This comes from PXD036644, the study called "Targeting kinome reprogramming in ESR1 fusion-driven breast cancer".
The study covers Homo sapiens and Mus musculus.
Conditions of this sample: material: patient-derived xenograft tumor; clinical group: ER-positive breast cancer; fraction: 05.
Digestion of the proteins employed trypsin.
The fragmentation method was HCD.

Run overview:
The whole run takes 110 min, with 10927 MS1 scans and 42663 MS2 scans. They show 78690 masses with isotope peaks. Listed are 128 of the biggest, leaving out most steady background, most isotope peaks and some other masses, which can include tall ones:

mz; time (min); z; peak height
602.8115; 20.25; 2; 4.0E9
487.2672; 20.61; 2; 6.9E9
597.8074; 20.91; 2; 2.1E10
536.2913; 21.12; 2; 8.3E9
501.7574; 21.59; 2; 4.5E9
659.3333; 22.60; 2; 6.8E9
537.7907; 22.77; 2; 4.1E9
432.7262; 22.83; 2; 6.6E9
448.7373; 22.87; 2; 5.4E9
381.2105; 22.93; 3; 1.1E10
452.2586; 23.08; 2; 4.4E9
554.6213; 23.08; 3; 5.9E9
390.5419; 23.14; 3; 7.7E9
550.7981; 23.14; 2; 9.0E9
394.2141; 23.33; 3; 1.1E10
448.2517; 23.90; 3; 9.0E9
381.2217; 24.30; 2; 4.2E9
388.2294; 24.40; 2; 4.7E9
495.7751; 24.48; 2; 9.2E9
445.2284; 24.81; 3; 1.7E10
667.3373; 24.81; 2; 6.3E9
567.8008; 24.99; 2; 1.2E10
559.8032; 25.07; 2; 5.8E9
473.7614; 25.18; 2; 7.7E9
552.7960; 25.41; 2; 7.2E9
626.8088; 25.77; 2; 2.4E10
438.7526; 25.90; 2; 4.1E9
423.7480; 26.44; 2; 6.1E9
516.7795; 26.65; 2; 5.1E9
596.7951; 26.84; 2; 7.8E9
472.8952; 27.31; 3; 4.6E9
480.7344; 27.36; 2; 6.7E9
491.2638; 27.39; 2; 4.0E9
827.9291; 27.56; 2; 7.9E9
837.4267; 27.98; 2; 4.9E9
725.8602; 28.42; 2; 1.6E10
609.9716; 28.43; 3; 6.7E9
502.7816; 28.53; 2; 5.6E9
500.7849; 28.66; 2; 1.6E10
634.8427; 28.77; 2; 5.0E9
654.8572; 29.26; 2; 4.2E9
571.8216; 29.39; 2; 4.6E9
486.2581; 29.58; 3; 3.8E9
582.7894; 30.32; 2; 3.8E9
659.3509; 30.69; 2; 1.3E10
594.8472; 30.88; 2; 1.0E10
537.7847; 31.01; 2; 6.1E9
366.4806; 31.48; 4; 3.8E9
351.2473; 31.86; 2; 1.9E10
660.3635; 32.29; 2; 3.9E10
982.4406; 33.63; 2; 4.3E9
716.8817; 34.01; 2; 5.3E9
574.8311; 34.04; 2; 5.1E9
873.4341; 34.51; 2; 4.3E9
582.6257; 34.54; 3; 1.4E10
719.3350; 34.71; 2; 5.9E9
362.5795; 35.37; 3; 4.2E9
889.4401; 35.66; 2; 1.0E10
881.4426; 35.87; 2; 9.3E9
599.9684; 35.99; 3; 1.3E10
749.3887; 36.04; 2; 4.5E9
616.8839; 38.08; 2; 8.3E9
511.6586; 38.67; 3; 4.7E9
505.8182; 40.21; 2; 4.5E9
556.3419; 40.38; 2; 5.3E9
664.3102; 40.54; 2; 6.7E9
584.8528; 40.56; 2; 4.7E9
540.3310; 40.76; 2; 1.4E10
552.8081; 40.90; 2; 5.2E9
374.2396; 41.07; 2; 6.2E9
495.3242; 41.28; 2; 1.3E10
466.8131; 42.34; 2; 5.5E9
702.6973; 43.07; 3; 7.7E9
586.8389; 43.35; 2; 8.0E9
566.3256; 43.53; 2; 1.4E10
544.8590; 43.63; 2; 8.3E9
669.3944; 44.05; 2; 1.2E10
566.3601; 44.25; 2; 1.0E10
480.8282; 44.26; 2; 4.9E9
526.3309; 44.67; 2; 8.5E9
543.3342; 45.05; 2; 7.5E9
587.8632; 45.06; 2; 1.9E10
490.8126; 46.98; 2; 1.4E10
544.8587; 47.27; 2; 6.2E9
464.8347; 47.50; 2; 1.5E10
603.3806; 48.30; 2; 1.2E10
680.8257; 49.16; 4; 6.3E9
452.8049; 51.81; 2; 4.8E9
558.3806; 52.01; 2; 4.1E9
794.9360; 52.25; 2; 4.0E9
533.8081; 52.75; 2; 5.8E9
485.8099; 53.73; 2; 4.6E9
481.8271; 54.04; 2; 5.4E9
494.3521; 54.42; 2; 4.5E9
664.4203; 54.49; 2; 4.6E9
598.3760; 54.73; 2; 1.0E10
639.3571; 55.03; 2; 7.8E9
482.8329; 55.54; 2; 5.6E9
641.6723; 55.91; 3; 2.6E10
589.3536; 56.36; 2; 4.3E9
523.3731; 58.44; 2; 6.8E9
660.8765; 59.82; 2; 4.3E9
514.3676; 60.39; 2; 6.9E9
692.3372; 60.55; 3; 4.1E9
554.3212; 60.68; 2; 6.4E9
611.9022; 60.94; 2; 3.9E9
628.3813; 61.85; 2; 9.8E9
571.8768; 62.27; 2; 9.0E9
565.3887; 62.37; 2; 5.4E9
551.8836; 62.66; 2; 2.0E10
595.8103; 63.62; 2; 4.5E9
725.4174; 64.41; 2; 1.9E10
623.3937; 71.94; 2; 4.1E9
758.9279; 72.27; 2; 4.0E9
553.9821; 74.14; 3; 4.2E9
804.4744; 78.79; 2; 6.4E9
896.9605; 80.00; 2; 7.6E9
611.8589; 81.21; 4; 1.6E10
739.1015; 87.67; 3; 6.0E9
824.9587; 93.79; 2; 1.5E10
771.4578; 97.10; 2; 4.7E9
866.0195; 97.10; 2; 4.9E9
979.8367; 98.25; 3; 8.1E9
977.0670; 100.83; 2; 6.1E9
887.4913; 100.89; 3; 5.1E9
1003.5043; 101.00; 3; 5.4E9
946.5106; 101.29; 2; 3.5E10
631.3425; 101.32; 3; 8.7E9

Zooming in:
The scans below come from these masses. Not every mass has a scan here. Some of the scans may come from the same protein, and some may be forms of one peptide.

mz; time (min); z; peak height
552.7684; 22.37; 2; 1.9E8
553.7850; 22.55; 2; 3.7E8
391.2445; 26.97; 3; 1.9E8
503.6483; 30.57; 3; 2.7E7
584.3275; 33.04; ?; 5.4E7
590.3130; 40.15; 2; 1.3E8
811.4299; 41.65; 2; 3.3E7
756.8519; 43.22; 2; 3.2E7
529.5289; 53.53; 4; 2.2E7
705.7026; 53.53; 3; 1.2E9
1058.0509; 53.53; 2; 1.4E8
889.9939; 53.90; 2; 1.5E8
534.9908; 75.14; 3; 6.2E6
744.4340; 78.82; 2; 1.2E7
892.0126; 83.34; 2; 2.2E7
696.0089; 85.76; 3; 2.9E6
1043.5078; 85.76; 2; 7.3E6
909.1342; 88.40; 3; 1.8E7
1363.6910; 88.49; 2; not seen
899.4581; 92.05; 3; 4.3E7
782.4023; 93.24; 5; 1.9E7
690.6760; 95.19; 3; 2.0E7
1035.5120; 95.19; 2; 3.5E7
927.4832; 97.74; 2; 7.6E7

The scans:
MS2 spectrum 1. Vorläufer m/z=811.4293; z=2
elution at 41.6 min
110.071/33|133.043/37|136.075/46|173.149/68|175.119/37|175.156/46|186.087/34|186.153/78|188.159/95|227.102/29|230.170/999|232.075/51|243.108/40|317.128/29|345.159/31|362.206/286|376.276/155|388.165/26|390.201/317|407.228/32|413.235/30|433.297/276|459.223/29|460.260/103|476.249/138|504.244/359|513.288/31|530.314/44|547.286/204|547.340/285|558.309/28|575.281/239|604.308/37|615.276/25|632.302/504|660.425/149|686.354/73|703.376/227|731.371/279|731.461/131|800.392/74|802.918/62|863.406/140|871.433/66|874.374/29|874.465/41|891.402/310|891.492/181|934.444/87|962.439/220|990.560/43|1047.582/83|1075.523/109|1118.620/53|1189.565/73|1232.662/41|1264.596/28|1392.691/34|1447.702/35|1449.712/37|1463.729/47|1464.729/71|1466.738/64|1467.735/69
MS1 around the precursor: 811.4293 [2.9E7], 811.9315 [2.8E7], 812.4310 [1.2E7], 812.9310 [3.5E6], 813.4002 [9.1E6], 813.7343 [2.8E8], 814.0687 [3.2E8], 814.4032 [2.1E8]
Match: [TMT6plex]-C[Carbamidomethyl]NAGVC[Carbamidomethyl]ALNGK[TMT6plex] [99%]
Labelled peaks: y1 (376.276); y2 (433.297); y3 (547.340); y4 (660.425); y5 (731.461); y6 (891.492); y7 (990.560); y8 (1047.582); y9 (1118.620); y10 (1232.662); b1 (390.201); b2 (504.244); b3 (575.281); b4 (632.302); b5 (731.371); b6 (891.402); b7 (962.439); b8 (1075.523); b9 (1189.565); y3-NH3 (530.314); y6-NH3 (874.465); b4-NH3 (615.276); b6-NH3 (874.374); a1 (362.206); a2 (476.249); a3 (547.286); a4 (604.308); a5 (703.376); a6 (863.406); a7 (934.444); precursor-NH3²⁺ (802.918); int(NA) (186.087); int(C[Carbamidomethyl]A) (232.075); int(NAG) (243.108); int(GVC[Carbamidomethyl]) (317.128); int(C[Carbamidomethyl]AL) (345.159); int(AGVC[Carbamidomethyl]) (388.165); Imm-C(cam) (133.043); whole tag (230.170)

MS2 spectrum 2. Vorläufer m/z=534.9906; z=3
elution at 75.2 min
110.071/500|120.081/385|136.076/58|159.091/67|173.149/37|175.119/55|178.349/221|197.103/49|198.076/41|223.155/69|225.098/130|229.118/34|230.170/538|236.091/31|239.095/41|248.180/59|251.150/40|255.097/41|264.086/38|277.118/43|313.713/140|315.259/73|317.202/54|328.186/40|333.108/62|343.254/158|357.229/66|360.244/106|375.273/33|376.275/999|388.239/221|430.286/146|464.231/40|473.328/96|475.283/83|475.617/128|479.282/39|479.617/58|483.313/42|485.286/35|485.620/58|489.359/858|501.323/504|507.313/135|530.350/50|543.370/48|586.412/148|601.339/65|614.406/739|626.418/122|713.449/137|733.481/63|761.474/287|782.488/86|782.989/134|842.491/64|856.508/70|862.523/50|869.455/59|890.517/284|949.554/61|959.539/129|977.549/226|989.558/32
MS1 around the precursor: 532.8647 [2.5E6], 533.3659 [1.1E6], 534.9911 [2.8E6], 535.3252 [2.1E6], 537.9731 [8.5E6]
Match: [TMT6plex]-LSALFESHIK[TMT6plex] [99%]
Labelled peaks: y1 (376.275); y2 (489.359); y3 (626.418); y3²⁺ (313.713); y4 (713.449); y4²⁺ (357.229); y5 (842.491); y6 (989.558); b1 (343.254); b2 (430.286); b3 (501.323); b4 (614.406); b5 (761.474); b6 (890.517); b7 (977.549); b3-H2O (483.313); b7-H2O (959.539); a1 (315.259); a3 (473.328); a4 (586.412); a5 (733.481); a6 (862.523); a7 (949.554); int(SH-CO) (197.103); int(HI-CO) (223.155); int(SH) (225.098); int(HI) (251.150); int(FE) (277.118); Imm-H (110.071); Imm-F (120.081); whole tag (230.170)

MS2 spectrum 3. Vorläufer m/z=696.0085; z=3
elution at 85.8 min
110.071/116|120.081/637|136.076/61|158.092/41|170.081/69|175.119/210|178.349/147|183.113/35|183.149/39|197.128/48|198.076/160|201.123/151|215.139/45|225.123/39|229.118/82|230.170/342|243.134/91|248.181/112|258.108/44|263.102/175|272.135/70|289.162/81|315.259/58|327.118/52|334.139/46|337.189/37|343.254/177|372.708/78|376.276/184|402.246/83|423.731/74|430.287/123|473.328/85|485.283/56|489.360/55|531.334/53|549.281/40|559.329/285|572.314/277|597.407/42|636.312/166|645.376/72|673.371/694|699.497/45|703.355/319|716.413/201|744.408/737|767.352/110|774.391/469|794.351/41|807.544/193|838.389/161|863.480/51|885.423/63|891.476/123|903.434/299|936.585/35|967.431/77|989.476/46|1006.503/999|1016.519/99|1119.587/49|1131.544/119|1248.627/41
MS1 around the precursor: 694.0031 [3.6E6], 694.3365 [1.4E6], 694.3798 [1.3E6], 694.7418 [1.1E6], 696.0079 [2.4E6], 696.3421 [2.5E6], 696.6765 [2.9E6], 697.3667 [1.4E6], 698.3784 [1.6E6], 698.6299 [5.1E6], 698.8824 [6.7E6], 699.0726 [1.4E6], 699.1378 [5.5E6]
Match: [TMT6plex]-LSENAFDLEAMSM[Oxidation]LNR [99%]
Labelled peaks: y1 (175.119); y2 (289.162); y3 (402.246); y4 (549.281); y5 (636.312); y6 (767.352); y7 (838.389); y8 (967.431); b1 (343.254); b2 (430.287); b3 (559.329); b4 (673.371); b5 (744.408); b6 (891.476); b7 (1006.503); b8 (1119.587); b9 (1248.627); y1-NH3 (158.092); y2-NH3 (272.135); y4-CH4SO (485.283); y5-CH4SO (572.314); y6-CH4SO (703.355); y7-CH4SO (774.391); y8-CH4SO (903.434); y9-CH4SO (1016.519); y10-CH4SO (1131.544); b7-NH3 (989.476); a1 (315.259); a3 (531.334); a4 (645.376); a5 (716.413); a6 (863.480); int(DL-CO) (201.123); int(LE-CO) (215.139); int(LE-H2O) (225.123); int(DL) (229.118); int(LE) (243.134); int(FD) (263.102); int(AFD) (334.139); Imm-F (120.081); whole tag (230.170)

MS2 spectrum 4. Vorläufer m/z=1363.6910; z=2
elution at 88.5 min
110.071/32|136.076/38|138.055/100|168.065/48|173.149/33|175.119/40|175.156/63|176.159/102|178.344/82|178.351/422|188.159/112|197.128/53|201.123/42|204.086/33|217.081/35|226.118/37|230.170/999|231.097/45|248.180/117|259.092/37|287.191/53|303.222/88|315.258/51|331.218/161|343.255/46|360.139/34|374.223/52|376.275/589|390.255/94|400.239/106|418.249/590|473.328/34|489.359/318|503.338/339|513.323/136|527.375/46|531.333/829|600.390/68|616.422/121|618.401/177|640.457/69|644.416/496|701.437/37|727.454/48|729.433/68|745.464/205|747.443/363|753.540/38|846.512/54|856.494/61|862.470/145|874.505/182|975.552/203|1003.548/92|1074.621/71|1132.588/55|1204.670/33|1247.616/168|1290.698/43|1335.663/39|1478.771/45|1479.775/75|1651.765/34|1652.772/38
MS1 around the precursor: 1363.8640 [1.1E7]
Match: [TMT6plex]-TSLITEEEDSTSEVLDEELK[TMT6plex] as its M+1 isotope [99%]
Labelled peaks: y1 (376.275); y2 (489.359); y3 (618.401); y4 (747.443); y5 (862.470); y6 (975.552); y7 (1074.621); y9 (1290.698); y11 (1478.771); b1 (331.218); b2 (418.249); b3 (531.333); b4 (644.416); b5 (745.464); b6 (874.505); b7 (1003.548); b8 (1132.588); b9 (1247.616); b13 (1651.765); y3-H2O (600.390); y4-H2O (729.433); b2-H2O (400.239); b3-H2O (513.323); b5-H2O (727.454); b6-H2O (856.494); a1 (303.222); a2 (390.255); a3 (503.338); a4 (616.422); a6 (846.512); int(SL) (201.123); int(SE) (217.081); int(TE) (231.097); int(EE) (259.092); int(TEE) (360.139); whole tag (230.170); y11 iso1 (1479.775); b13 iso1 (1652.772)

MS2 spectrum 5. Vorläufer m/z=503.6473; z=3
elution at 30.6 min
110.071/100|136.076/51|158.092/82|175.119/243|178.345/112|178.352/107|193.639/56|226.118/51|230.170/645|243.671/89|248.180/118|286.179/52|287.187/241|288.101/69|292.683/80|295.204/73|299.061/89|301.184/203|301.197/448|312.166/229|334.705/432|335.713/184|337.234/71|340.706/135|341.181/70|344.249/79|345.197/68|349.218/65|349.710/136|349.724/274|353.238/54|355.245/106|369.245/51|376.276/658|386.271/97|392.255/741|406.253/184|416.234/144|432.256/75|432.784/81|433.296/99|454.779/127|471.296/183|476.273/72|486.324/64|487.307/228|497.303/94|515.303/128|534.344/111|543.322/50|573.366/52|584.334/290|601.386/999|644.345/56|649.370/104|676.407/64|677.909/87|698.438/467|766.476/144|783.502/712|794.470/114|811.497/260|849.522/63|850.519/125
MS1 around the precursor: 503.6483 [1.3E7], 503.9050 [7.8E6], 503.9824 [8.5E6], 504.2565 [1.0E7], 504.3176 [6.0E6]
Match: [TMT6plex]-RQSPLPPQK[TMT6plex] [99%]
Labelled peaks: y1 (376.276); y3 (601.386); y3²⁺ (301.197); y4 (698.438); y4²⁺ (349.724); b1 (386.271); b1²⁺ (193.639); b3²⁺ (301.184); b4²⁺ (349.710); b5 (811.497); b5²⁺ (406.253); b6²⁺ (454.779); y2-H2O (486.324); y2-NH3 (487.307); y3-NH3²⁺ (292.683); b2-NH3 (497.303); b3-NH3 (584.334); b4-H2O²⁺ (340.706); b5-NH3 (794.470); a3 (573.366); a5 (783.502); int(PQ) (226.118); whole tag (230.170)

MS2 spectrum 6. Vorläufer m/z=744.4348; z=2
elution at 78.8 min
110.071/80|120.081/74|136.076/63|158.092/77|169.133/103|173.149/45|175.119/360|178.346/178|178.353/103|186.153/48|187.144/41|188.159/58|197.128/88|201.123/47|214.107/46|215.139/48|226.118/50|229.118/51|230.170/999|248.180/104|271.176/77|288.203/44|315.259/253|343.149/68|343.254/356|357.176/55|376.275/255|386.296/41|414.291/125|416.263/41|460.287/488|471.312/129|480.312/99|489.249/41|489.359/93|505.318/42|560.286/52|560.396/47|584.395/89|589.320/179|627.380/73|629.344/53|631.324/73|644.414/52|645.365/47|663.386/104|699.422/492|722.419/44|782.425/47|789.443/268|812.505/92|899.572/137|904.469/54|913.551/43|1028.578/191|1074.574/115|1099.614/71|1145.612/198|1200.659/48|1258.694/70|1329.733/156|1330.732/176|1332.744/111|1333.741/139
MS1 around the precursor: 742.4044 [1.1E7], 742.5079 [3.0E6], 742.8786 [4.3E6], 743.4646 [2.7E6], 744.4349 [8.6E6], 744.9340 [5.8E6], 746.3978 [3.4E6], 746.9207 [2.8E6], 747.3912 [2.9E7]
Match: [TMT6plex]-LAGLDITDATLR [99%]
Labelled peaks: y1 (175.119); y2 (288.203); y4 (460.287); y7 (789.443); y8 (904.469); y10 (1074.574); y11 (1145.612); b1 (343.254); b2 (414.291); b3 (471.312); b4 (584.395); b5 (699.422); b6 (812.505); b7 (913.551); b8 (1028.578); b9 (1099.614); b10 (1200.659); y1-NH3 (158.092); y2-NH3 (271.176); a1 (315.259); a2 (386.296); int(IT-CO) (187.144); int(IT-H2O) (197.128); int(LD-CO) (201.123); int(IT) (215.139); int(LD) (229.118); int(AGLD) (357.176); whole tag (230.170)

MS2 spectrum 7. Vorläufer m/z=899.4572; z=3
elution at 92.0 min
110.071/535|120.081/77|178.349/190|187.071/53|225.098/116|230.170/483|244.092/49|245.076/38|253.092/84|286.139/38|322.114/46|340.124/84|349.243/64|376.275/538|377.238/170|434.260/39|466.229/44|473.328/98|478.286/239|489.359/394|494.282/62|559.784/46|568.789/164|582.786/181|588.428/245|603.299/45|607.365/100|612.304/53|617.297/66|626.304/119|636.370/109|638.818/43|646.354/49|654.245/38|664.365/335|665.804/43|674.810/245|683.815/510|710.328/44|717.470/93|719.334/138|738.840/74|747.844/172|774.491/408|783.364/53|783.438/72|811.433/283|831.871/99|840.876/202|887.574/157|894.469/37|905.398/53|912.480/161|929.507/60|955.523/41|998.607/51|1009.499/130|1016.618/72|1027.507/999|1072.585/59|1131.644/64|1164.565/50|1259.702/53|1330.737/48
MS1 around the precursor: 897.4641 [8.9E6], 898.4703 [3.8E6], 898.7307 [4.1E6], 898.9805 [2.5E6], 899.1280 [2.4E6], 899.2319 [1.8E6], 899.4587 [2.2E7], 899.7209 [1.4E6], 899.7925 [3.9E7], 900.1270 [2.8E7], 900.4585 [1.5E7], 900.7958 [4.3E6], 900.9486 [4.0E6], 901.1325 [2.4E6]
Match: [TMT6plex]-FTWFTDHSDAGADELGEVIK[TMT6plex] [99%]
Labelled peaks: y1 (376.275); y2 (489.359); y3 (588.428); y4 (717.470); y5 (774.491); y6 (887.574); y7 (1016.618); y8 (1131.644); y10 (1259.702); y11 (1330.737); b1 (377.238); b2 (478.286); b3 (664.365); b4 (811.433); b5 (912.480); b6 (1027.507); b7 (1164.565); b7²⁺ (582.786); b8²⁺ (626.304); b9²⁺ (683.815); b10²⁺ (719.334); b11²⁺ (747.844); b12²⁺ (783.364); b13²⁺ (840.876); b14²⁺ (905.398); y7-H2O (998.607); b3-H2O (646.354); b5-H2O (894.469); b6-H2O (1009.499); b8-H2O²⁺ (617.297); b9-H2O²⁺ (674.810); b10-H2O²⁺ (710.328); b11-H2O²⁺ (738.840); b13-H2O²⁺ (831.871); a1 (349.243); a3 (636.370); a4 (783.438); int(DA) (187.071); int(HS) (225.098); int(DAG) (244.092); int(DE) (245.076); int(DH) (253.092); int(GEV) (286.139); int(DHS-H2O) (322.114); int(DHS) (340.124); Imm-H (110.071); Imm-F (120.081); whole tag (230.170)

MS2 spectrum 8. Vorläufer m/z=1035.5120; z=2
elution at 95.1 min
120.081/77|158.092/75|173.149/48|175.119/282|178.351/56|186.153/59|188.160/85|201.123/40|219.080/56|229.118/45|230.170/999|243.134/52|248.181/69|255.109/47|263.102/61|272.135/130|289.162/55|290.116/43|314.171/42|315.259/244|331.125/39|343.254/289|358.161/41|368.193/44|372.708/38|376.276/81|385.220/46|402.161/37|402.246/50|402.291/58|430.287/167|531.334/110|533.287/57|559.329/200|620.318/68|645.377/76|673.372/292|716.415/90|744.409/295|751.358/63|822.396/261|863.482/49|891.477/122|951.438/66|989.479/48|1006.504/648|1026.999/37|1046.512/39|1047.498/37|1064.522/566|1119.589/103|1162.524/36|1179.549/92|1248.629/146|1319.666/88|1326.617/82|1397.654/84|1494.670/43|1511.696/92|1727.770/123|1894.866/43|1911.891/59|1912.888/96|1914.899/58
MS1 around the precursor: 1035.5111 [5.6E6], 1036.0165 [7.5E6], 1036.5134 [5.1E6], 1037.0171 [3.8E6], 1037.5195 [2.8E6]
Relative to scan 3, this peptide measures about 15.99 Da lighter. Recurring here: that scan's b5, b6, b7, b8, b9, y1, y2 and y3. Moved by the same mass: that scan's y4 to 533.287, y5 to 620.318, y6 to 751.358, y7 to 822.396, y8 to 951.438.
Match: [TMT6plex]-LSENAFDLEAMSMLNR [99%]
Labelled peaks: y1 (175.119); y2 (289.162); y3 (402.246); y4 (533.287); y5 (620.318); y6 (751.358); y7 (822.396); y8 (951.438); y9 (1064.522); y10 (1179.549); y11 (1326.617); y12 (1397.654); y13 (1511.696); y15 (1727.770); b1 (343.254); b2 (430.287); b3 (559.329); b4 (673.372); b5 (744.409); b6 (891.477); b7 (1006.504); b8 (1119.589); b9 (1248.629); b10 (1319.666); y1-NH3 (158.092); y2-NH3 (272.135); y3-NH3 (385.220); y9-H2O (1046.512); y9-NH3 (1047.498); y10-NH3 (1162.524); y13-NH3 (1494.670); b7-NH3 (989.479); a1 (315.259); a2 (402.291); a3 (531.334); a4 (645.377); a5 (716.415); a6 (863.482); precursor-NH3²⁺ (1026.999); int(DL-CO) (201.123); int(MS) (219.080); int(DL) (229.118); int(LE) (243.134); int(FD) (263.102); int(AMS) (290.116); int(LEA) (314.171); int(SEN) (331.125); int(DLE) (358.161); int(SENA) (402.161); Imm-F (120.081); whole tag (230.170)

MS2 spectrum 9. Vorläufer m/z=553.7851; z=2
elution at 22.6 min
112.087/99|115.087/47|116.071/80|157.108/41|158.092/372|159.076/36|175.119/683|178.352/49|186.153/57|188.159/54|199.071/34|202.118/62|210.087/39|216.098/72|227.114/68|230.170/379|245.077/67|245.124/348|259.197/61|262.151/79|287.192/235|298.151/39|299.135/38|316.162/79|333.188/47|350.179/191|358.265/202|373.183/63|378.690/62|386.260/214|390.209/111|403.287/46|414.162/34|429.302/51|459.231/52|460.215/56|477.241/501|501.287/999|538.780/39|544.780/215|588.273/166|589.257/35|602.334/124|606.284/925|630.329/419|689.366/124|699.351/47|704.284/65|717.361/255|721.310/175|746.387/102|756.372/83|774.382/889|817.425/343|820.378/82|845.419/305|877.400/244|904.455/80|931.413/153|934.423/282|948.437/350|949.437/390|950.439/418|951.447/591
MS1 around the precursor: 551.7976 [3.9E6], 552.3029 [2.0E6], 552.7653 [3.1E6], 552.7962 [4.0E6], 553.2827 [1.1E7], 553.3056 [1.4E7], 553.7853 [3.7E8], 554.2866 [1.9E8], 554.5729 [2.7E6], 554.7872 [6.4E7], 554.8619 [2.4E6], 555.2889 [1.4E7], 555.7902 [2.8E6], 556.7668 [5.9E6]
Match: [TMT6plex]-GVDESGASR [99%]
Labelled peaks: y1 (175.119); y2 (262.151); y3 (333.188); y4 (390.209); y5 (477.241); y6 (606.284); y7 (721.310); y8 (820.378); b1 (287.192); b2 (386.260); b3 (501.287); b4 (630.329); b5 (717.361); b6 (774.382); b7 (845.419); y1-H2O (157.108); y1-NH3 (158.092); y2-NH3 (245.124); y3-NH3 (316.162); y4-NH3 (373.183); y5-H2O (459.231); y5-NH3 (460.215); y6-H2O (588.273); y6-NH3 (589.257); y7-NH3 (704.284); b5-H2O (699.351); b6-H2O (756.372); a1 (259.197); a2 (358.265); a4 (602.334); a5 (689.366); a6 (746.387); a7 (817.425); precursor-H2O²⁺ (544.780); int(AS) (159.076); int(SGA) (216.098); int(DE) (245.077); Imm-R-NH3 (112.087); whole tag (230.170)

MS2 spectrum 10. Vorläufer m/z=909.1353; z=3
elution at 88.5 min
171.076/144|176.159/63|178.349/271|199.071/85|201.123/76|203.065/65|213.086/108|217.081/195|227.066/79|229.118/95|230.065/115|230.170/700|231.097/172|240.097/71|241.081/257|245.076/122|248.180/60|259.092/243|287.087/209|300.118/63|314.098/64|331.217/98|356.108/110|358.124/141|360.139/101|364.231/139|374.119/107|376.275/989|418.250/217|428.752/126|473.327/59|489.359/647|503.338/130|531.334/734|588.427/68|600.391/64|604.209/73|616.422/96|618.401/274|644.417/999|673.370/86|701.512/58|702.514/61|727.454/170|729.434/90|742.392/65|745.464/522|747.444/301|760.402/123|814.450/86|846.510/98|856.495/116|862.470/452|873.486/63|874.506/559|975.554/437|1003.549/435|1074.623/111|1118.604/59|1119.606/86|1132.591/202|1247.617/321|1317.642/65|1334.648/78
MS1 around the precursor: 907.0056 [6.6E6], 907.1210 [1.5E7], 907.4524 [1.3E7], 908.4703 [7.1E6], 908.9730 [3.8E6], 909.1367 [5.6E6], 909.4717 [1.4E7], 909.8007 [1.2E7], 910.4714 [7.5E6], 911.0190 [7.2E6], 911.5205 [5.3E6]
Match: [TMT6plex]-TSLITEEEDSTSEVLDEELK[TMT6plex] [99%]
Labelled peaks: y1 (376.275); y2 (489.359); y3 (618.401); y4 (747.444); y5 (862.470); y6 (975.554); y7 (1074.623); b1 (331.217); b2 (418.250); b3 (531.334); b4 (644.417); b5 (745.464); b6 (874.506); b7 (1003.549); b8 (1132.591); b9 (1247.617); b10 (1334.648); y3-H2O (600.391); y4-H2O (729.434); b5-H2O (727.454); b6-H2O (856.495); a3 (503.338); a4 (616.422); a6 (846.510); int(SE-H2O) (199.071); int(SL) (201.123); int(DS) (203.065); int(TE-H2O) (213.086); int(SE) (217.081); int(ED-H2O) (227.066); int(EV) (229.118); int(TE) (231.097); int(EE-H2O) (241.081); int(ED) (245.076); int(EE) (259.092); int(EED-H2O) (356.108); int(TEE) (360.139); int(EED) (374.119); whole tag (230.170)

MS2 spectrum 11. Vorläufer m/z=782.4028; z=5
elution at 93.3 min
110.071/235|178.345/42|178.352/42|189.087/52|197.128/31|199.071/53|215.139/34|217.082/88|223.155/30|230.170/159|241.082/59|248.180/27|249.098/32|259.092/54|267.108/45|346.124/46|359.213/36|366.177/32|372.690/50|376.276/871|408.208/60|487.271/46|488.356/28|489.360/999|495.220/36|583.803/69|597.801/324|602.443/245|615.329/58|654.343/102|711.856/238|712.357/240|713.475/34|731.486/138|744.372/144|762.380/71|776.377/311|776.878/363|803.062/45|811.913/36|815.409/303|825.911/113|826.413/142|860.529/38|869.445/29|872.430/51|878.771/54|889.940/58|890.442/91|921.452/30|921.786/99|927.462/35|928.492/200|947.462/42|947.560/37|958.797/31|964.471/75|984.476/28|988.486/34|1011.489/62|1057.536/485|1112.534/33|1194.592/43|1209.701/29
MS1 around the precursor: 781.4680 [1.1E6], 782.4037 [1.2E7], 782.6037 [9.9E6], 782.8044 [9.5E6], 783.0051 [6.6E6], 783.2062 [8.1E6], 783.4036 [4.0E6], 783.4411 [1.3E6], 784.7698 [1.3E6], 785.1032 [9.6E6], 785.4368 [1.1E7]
Match: [TMT6plex]-EQQEAIEHIDEVQNEIDRLNEQASEEILK[TMT6plex] [99%]
Labelled peaks: y1 (376.276); y2 (489.360); y3 (602.443); y4 (731.486); y5 (860.529); y6 (947.560); b1 (359.213); b2 (487.271); b3 (615.329); b4 (744.372); b5 (815.409); b6 (928.492); b7 (1057.536); b8 (1194.592); b8²⁺ (597.801); b9²⁺ (654.343); b10²⁺ (711.856); b11²⁺ (776.377); b12²⁺ (825.911); b13²⁺ (889.940); b15²⁺ (1011.489); b21³⁺ (921.452); y4-H2O (713.475); int(SE-CO) (189.087); int(SE-H2O) (199.071); int(SE) (217.082); int(EE-H2O) (241.082); int(EH-H2O) (249.098); int(EE) (259.092); int(EH) (267.108); int(SEE) (346.124); int(HID) (366.177); int(EHID) (495.220); Imm-H (110.071); whole tag (230.170); b10²⁺ iso1 (712.357); b11²⁺ iso1 (776.878); b12²⁺ iso1 (826.413); b13²⁺ iso1 (890.442)

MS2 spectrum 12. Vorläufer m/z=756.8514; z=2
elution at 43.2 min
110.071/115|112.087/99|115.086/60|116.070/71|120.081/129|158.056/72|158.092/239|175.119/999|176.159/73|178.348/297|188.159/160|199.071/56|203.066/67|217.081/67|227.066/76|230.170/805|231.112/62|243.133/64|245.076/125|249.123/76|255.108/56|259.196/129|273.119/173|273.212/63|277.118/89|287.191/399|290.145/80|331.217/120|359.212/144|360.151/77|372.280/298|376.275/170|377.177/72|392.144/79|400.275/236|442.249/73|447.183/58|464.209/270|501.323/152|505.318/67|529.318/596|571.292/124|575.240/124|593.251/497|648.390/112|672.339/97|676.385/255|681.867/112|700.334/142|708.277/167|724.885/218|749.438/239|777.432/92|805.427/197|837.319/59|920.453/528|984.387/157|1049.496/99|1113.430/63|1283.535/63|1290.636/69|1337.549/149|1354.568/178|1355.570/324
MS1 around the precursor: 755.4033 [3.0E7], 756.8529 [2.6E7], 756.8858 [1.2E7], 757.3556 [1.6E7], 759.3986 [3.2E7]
Match: [TMT6plex]-GIEFEDESSDR [99%]
Labelled peaks: y1 (175.119); y2 (290.145); y3 (377.177); y4 (464.209); y5 (593.251); y6 (708.277); y7 (837.319); y8 (984.387); y9 (1113.430); b1 (287.191); b2 (400.275); b3 (529.318); b4 (676.385); b5 (805.427); b6 (920.453); b7 (1049.496); y1-NH3 (158.092); y2-NH3 (273.119); y3-NH3 (360.151); y4-NH3 (447.183); y5-H2O (575.240); a1 (259.196); a2 (372.280); a3 (501.323); a4 (648.390); a5 (777.432); int(ES-H2O) (199.071); int(SD) (203.066); int(ES) (217.081); int(ED-H2O) (227.066); int(IE) (243.133); int(ED) (245.076); int(EF-CO) (249.123); int(EF) (277.118); int(FED) (392.144); Imm-R-NH3 (112.087); Imm-F (120.081); whole tag (230.170)

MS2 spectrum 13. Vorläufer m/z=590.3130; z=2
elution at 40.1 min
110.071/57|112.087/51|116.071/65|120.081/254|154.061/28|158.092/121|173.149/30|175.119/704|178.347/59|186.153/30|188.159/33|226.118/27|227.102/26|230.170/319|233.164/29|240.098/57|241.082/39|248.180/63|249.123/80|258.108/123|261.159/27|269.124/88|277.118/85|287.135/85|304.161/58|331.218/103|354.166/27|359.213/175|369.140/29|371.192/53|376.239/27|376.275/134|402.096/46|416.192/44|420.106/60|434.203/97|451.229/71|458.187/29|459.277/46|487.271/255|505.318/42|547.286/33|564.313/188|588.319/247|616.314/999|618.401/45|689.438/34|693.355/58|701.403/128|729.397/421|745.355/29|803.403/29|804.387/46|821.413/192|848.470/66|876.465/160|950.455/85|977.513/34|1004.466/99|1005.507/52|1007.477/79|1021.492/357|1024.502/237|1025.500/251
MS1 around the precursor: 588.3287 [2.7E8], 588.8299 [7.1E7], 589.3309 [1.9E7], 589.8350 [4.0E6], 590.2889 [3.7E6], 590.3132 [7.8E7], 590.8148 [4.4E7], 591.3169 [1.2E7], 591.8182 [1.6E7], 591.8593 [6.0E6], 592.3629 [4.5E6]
Match: [TMT6plex]-EQEIFER [80%]; else [TMT6plex]-EQELFER [15%]
Mass alone cannot separate the I and L versions.
Labelled peaks (top candidate): y1 (175.119); y2 (304.161); y3 (451.229); y4 (564.313); y5 (693.355); y6 (821.413); b1 (359.213); b2 (487.271); b3 (616.314); b4 (729.397); b5 (876.465); b6 (1005.507); y1-NH3 (158.092); y2-NH3 (287.135); y3-NH3 (434.203); y4-NH3 (547.286); y6-H2O (803.403); y6-NH3 (804.387); a1 (331.218); a2 (459.277); a3 (588.319); a4 (701.403); a5 (848.470); a6 (977.513); int(IF-CO) (233.164); int(QE-H2O) (240.098); int(FE-CO) (249.123); int(QE) (258.108); int(IF) (261.159); int(FE) (277.118); int(QEI) (371.192); Imm-R-NH3 (112.087); Imm-F (120.081); whole tag (230.170)

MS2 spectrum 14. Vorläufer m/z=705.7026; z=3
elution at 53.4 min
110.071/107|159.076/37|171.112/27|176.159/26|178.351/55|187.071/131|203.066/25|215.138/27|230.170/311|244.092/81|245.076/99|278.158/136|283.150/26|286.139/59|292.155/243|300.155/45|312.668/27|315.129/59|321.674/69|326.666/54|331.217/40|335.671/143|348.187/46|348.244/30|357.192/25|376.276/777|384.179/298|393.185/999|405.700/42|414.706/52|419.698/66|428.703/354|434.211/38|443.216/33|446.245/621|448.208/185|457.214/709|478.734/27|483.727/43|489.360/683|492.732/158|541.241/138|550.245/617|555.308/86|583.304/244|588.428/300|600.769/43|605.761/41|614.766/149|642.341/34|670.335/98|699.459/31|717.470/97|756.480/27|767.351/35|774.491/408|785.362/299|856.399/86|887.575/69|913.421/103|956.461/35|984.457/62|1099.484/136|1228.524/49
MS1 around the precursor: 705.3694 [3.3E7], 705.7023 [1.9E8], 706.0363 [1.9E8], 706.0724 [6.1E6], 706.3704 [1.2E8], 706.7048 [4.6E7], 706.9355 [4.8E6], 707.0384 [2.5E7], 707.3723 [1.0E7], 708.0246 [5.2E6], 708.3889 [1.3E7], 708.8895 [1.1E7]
Against scan 7, the neutral mass is about 581.26 Da lighter. Recurring here: scan 7's y1, y2, y3, y4, y5 and y6. Moved by the same mass, divided by the ion's charge: scan 7's b5 to 331.217 (b1 here), b6 to 446.245 (b2 here), b7 to 583.304 (b3 here), b7²⁺ to 292.155 (b3²⁺ here), b8²⁺ to 335.671 (b4²⁺ here).
Match: [TMT6plex]-TDHSDAGADELGEVIK[TMT6plex] [99%]
Labelled peaks: y1 (376.276); y2 (489.360); y3 (588.428); y4 (717.470); y5 (774.491); y6 (887.575); b1 (331.217); b2 (446.245); b3 (583.304); b3²⁺ (292.155); b4 (670.335); b4²⁺ (335.671); b5 (785.362); b5²⁺ (393.185); b6 (856.399); b6²⁺ (428.703); b7 (913.421); b7²⁺ (457.214); b8 (984.457); b8²⁺ (492.732); b9 (1099.484); b9²⁺ (550.245); b10 (1228.524); b10²⁺ (614.766); y4-H2O (699.459); y5-H2O (756.480); b3-H2O²⁺ (283.150); b4-H2O²⁺ (326.666); b5-H2O (767.351); b5-H2O²⁺ (384.179); b6-H2O²⁺ (419.698); b7-H2O²⁺ (448.208); b8-H2O²⁺ (483.727); b9-H2O²⁺ (541.241); b10-H2O²⁺ (605.761); a3 (555.308); a4 (642.341); a8 (956.461); int(DA-CO) (159.076); int(LG) (171.112); int(DA) (187.071); int(SD) (203.066); int(DAG) (244.092); int(DE) (245.076); int(GEV) (286.139); int(ELG) (300.155); int(DAGA) (315.129); Imm-H (110.071); whole tag (230.170)

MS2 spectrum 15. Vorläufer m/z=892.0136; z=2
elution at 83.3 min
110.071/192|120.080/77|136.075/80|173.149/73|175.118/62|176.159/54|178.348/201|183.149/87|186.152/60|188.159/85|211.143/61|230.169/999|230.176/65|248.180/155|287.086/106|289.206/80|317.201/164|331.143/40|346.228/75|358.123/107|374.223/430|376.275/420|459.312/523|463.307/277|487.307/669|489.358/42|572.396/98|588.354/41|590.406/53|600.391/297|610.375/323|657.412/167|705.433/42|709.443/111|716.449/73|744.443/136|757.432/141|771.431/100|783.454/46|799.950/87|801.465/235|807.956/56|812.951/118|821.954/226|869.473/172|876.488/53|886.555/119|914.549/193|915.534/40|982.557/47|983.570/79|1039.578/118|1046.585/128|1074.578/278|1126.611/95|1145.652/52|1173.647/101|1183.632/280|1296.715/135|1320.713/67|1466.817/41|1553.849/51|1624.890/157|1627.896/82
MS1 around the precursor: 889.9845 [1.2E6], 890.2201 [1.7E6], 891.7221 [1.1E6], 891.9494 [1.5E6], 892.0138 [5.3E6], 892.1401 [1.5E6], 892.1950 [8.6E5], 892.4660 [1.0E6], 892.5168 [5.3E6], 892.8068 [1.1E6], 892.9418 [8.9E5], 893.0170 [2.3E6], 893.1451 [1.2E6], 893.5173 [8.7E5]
Match: [TMT6plex]-SGIIGSGLC[Carbamidomethyl]VFSK[TMT6plex] [99%]
Labelled peaks: y1 (376.275); y2 (463.307); y3 (610.375); y4 (709.443); y5 (869.473); y6 (982.557); y7 (1039.578); y8 (1126.611); y9 (1183.632); y10 (1296.715); y12 (1466.817); b1 (317.201); b2 (374.223); b3 (487.307); b4 (600.391); b5 (657.412); b6 (744.443); b7 (801.465); b8 (914.549); b9 (1074.578); b10 (1173.647); b11 (1320.713); b7-H2O (783.454); a1 (289.206); a2 (346.228); a3 (459.312); a4 (572.396); a6 (716.449); a8 (886.555); a9 (1046.585); a10 (1145.652); int(GLC[Carbamidomethyl]) (331.143); Imm-F (120.080); whole tag (230.169)

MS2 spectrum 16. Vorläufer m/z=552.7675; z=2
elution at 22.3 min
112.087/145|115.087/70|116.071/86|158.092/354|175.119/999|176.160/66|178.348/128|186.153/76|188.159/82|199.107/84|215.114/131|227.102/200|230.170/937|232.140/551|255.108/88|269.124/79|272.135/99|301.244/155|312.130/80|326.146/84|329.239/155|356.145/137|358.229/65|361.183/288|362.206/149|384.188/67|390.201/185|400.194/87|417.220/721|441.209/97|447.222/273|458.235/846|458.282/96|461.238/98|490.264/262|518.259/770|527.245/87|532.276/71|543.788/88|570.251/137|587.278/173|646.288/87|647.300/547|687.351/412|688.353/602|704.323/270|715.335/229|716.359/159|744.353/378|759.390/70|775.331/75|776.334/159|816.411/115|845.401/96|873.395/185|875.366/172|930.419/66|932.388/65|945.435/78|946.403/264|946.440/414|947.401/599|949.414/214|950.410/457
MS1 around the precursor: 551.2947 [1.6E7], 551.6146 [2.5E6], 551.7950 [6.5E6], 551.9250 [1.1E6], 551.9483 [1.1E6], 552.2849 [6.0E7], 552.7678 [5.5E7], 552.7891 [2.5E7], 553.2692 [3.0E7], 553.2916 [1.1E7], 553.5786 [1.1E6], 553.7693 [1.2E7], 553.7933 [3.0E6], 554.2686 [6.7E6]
Match: [TMT6plex]-AC[Carbamidomethyl]ADGPER [65%]; else [TMT6plex]-C[Carbamidomethyl]AADGPER [30%]
The peaks leave doubt about the order of one residue pair.
Labelled peaks (top candidate): y1 (175.119); y4 (458.235); b2 (461.238); b3 (532.276); b4 (647.300); b5 (704.323); b7 (930.419); y1-NH3 (158.092); y3-NH3 (384.188); y4-NH3 (441.209); Imm-R-NH3 (112.087); whole tag (230.170)

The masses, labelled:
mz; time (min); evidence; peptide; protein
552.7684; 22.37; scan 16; [TMT6plex]-AC[Carbamidomethyl]ADGPER (uncertain); BSPRY, if the peptide is right
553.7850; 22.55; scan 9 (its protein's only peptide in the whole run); [TMT6plex]-GVDESGASR; HSPA14 (rests on one peptide)
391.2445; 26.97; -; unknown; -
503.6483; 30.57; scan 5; [TMT6plex]-RQSPLPPQK[TMT6plex]; SET
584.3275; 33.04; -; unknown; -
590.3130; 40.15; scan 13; [TMT6plex]-EQEIFER (I or L uncertain); BSPRY (or a close relative)
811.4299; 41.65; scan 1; [TMT6plex]-C[Carbamidomethyl]NAGVC[Carbamidomethyl]ALNGK[TMT6plex]; IVNS1ABP
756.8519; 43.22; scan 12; [TMT6plex]-GIEFEDESSDR; FAM169A
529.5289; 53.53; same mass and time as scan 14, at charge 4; [TMT6plex]-TDHSDAGADELGEVIK[TMT6plex]; SET
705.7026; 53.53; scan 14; [TMT6plex]-TDHSDAGADELGEVIK[TMT6plex]; SET
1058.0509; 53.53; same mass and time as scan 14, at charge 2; [TMT6plex]-TDHSDAGADELGEVIK[TMT6plex]; SET
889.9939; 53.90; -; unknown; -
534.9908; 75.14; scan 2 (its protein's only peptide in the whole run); [TMT6plex]-LSALFESHIK[TMT6plex]; BRWD3 (rests on one peptide)
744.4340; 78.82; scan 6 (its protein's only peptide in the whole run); [TMT6plex]-LAGLDITDATLR; KDM2A (rests on one peptide)
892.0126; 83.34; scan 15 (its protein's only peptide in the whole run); [TMT6plex]-SGIIGSGLC[Carbamidomethyl]VFSK[TMT6plex]; SMPD2 (rests on one peptide)
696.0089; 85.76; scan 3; [TMT6plex]-LSENAFDLEAMSM[Oxidation]LNR; SON
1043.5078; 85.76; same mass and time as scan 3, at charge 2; [TMT6plex]-LSENAFDLEAMSM[Oxidation]LNR; SON
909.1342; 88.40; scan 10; [TMT6plex]-TSLITEEEDSTSEVLDEELK[TMT6plex]; FAM169A
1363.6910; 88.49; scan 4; [TMT6plex]-TSLITEEEDSTSEVLDEELK[TMT6plex] as its M+1 isotope; FAM169A
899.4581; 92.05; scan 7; [TMT6plex]-FTWFTDHSDAGADELGEVIK[TMT6plex]; SET
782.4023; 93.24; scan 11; [TMT6plex]-EQQEAIEHIDEVQNEIDRLNEQASEEILK[TMT6plex]; SET
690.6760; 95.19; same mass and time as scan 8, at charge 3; [TMT6plex]-LSENAFDLEAMSMLNR; SON
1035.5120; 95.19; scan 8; [TMT6plex]-LSENAFDLEAMSMLNR; SON
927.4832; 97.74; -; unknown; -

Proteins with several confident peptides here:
- Scans 4, 10 and 12: 2 peptides of Soluble lamin-associated protein of 75 kDa (FAM169A, Q9Y6X4). These scans cover residues 391-401 and 438-457 of its 670 residues.
- Scans 5, 7, 11 and 14: 4 peptides of Protein SET (SET, Q01105). These scans cover residues 5-13, 40-68 and 203-222 of its 290 residues.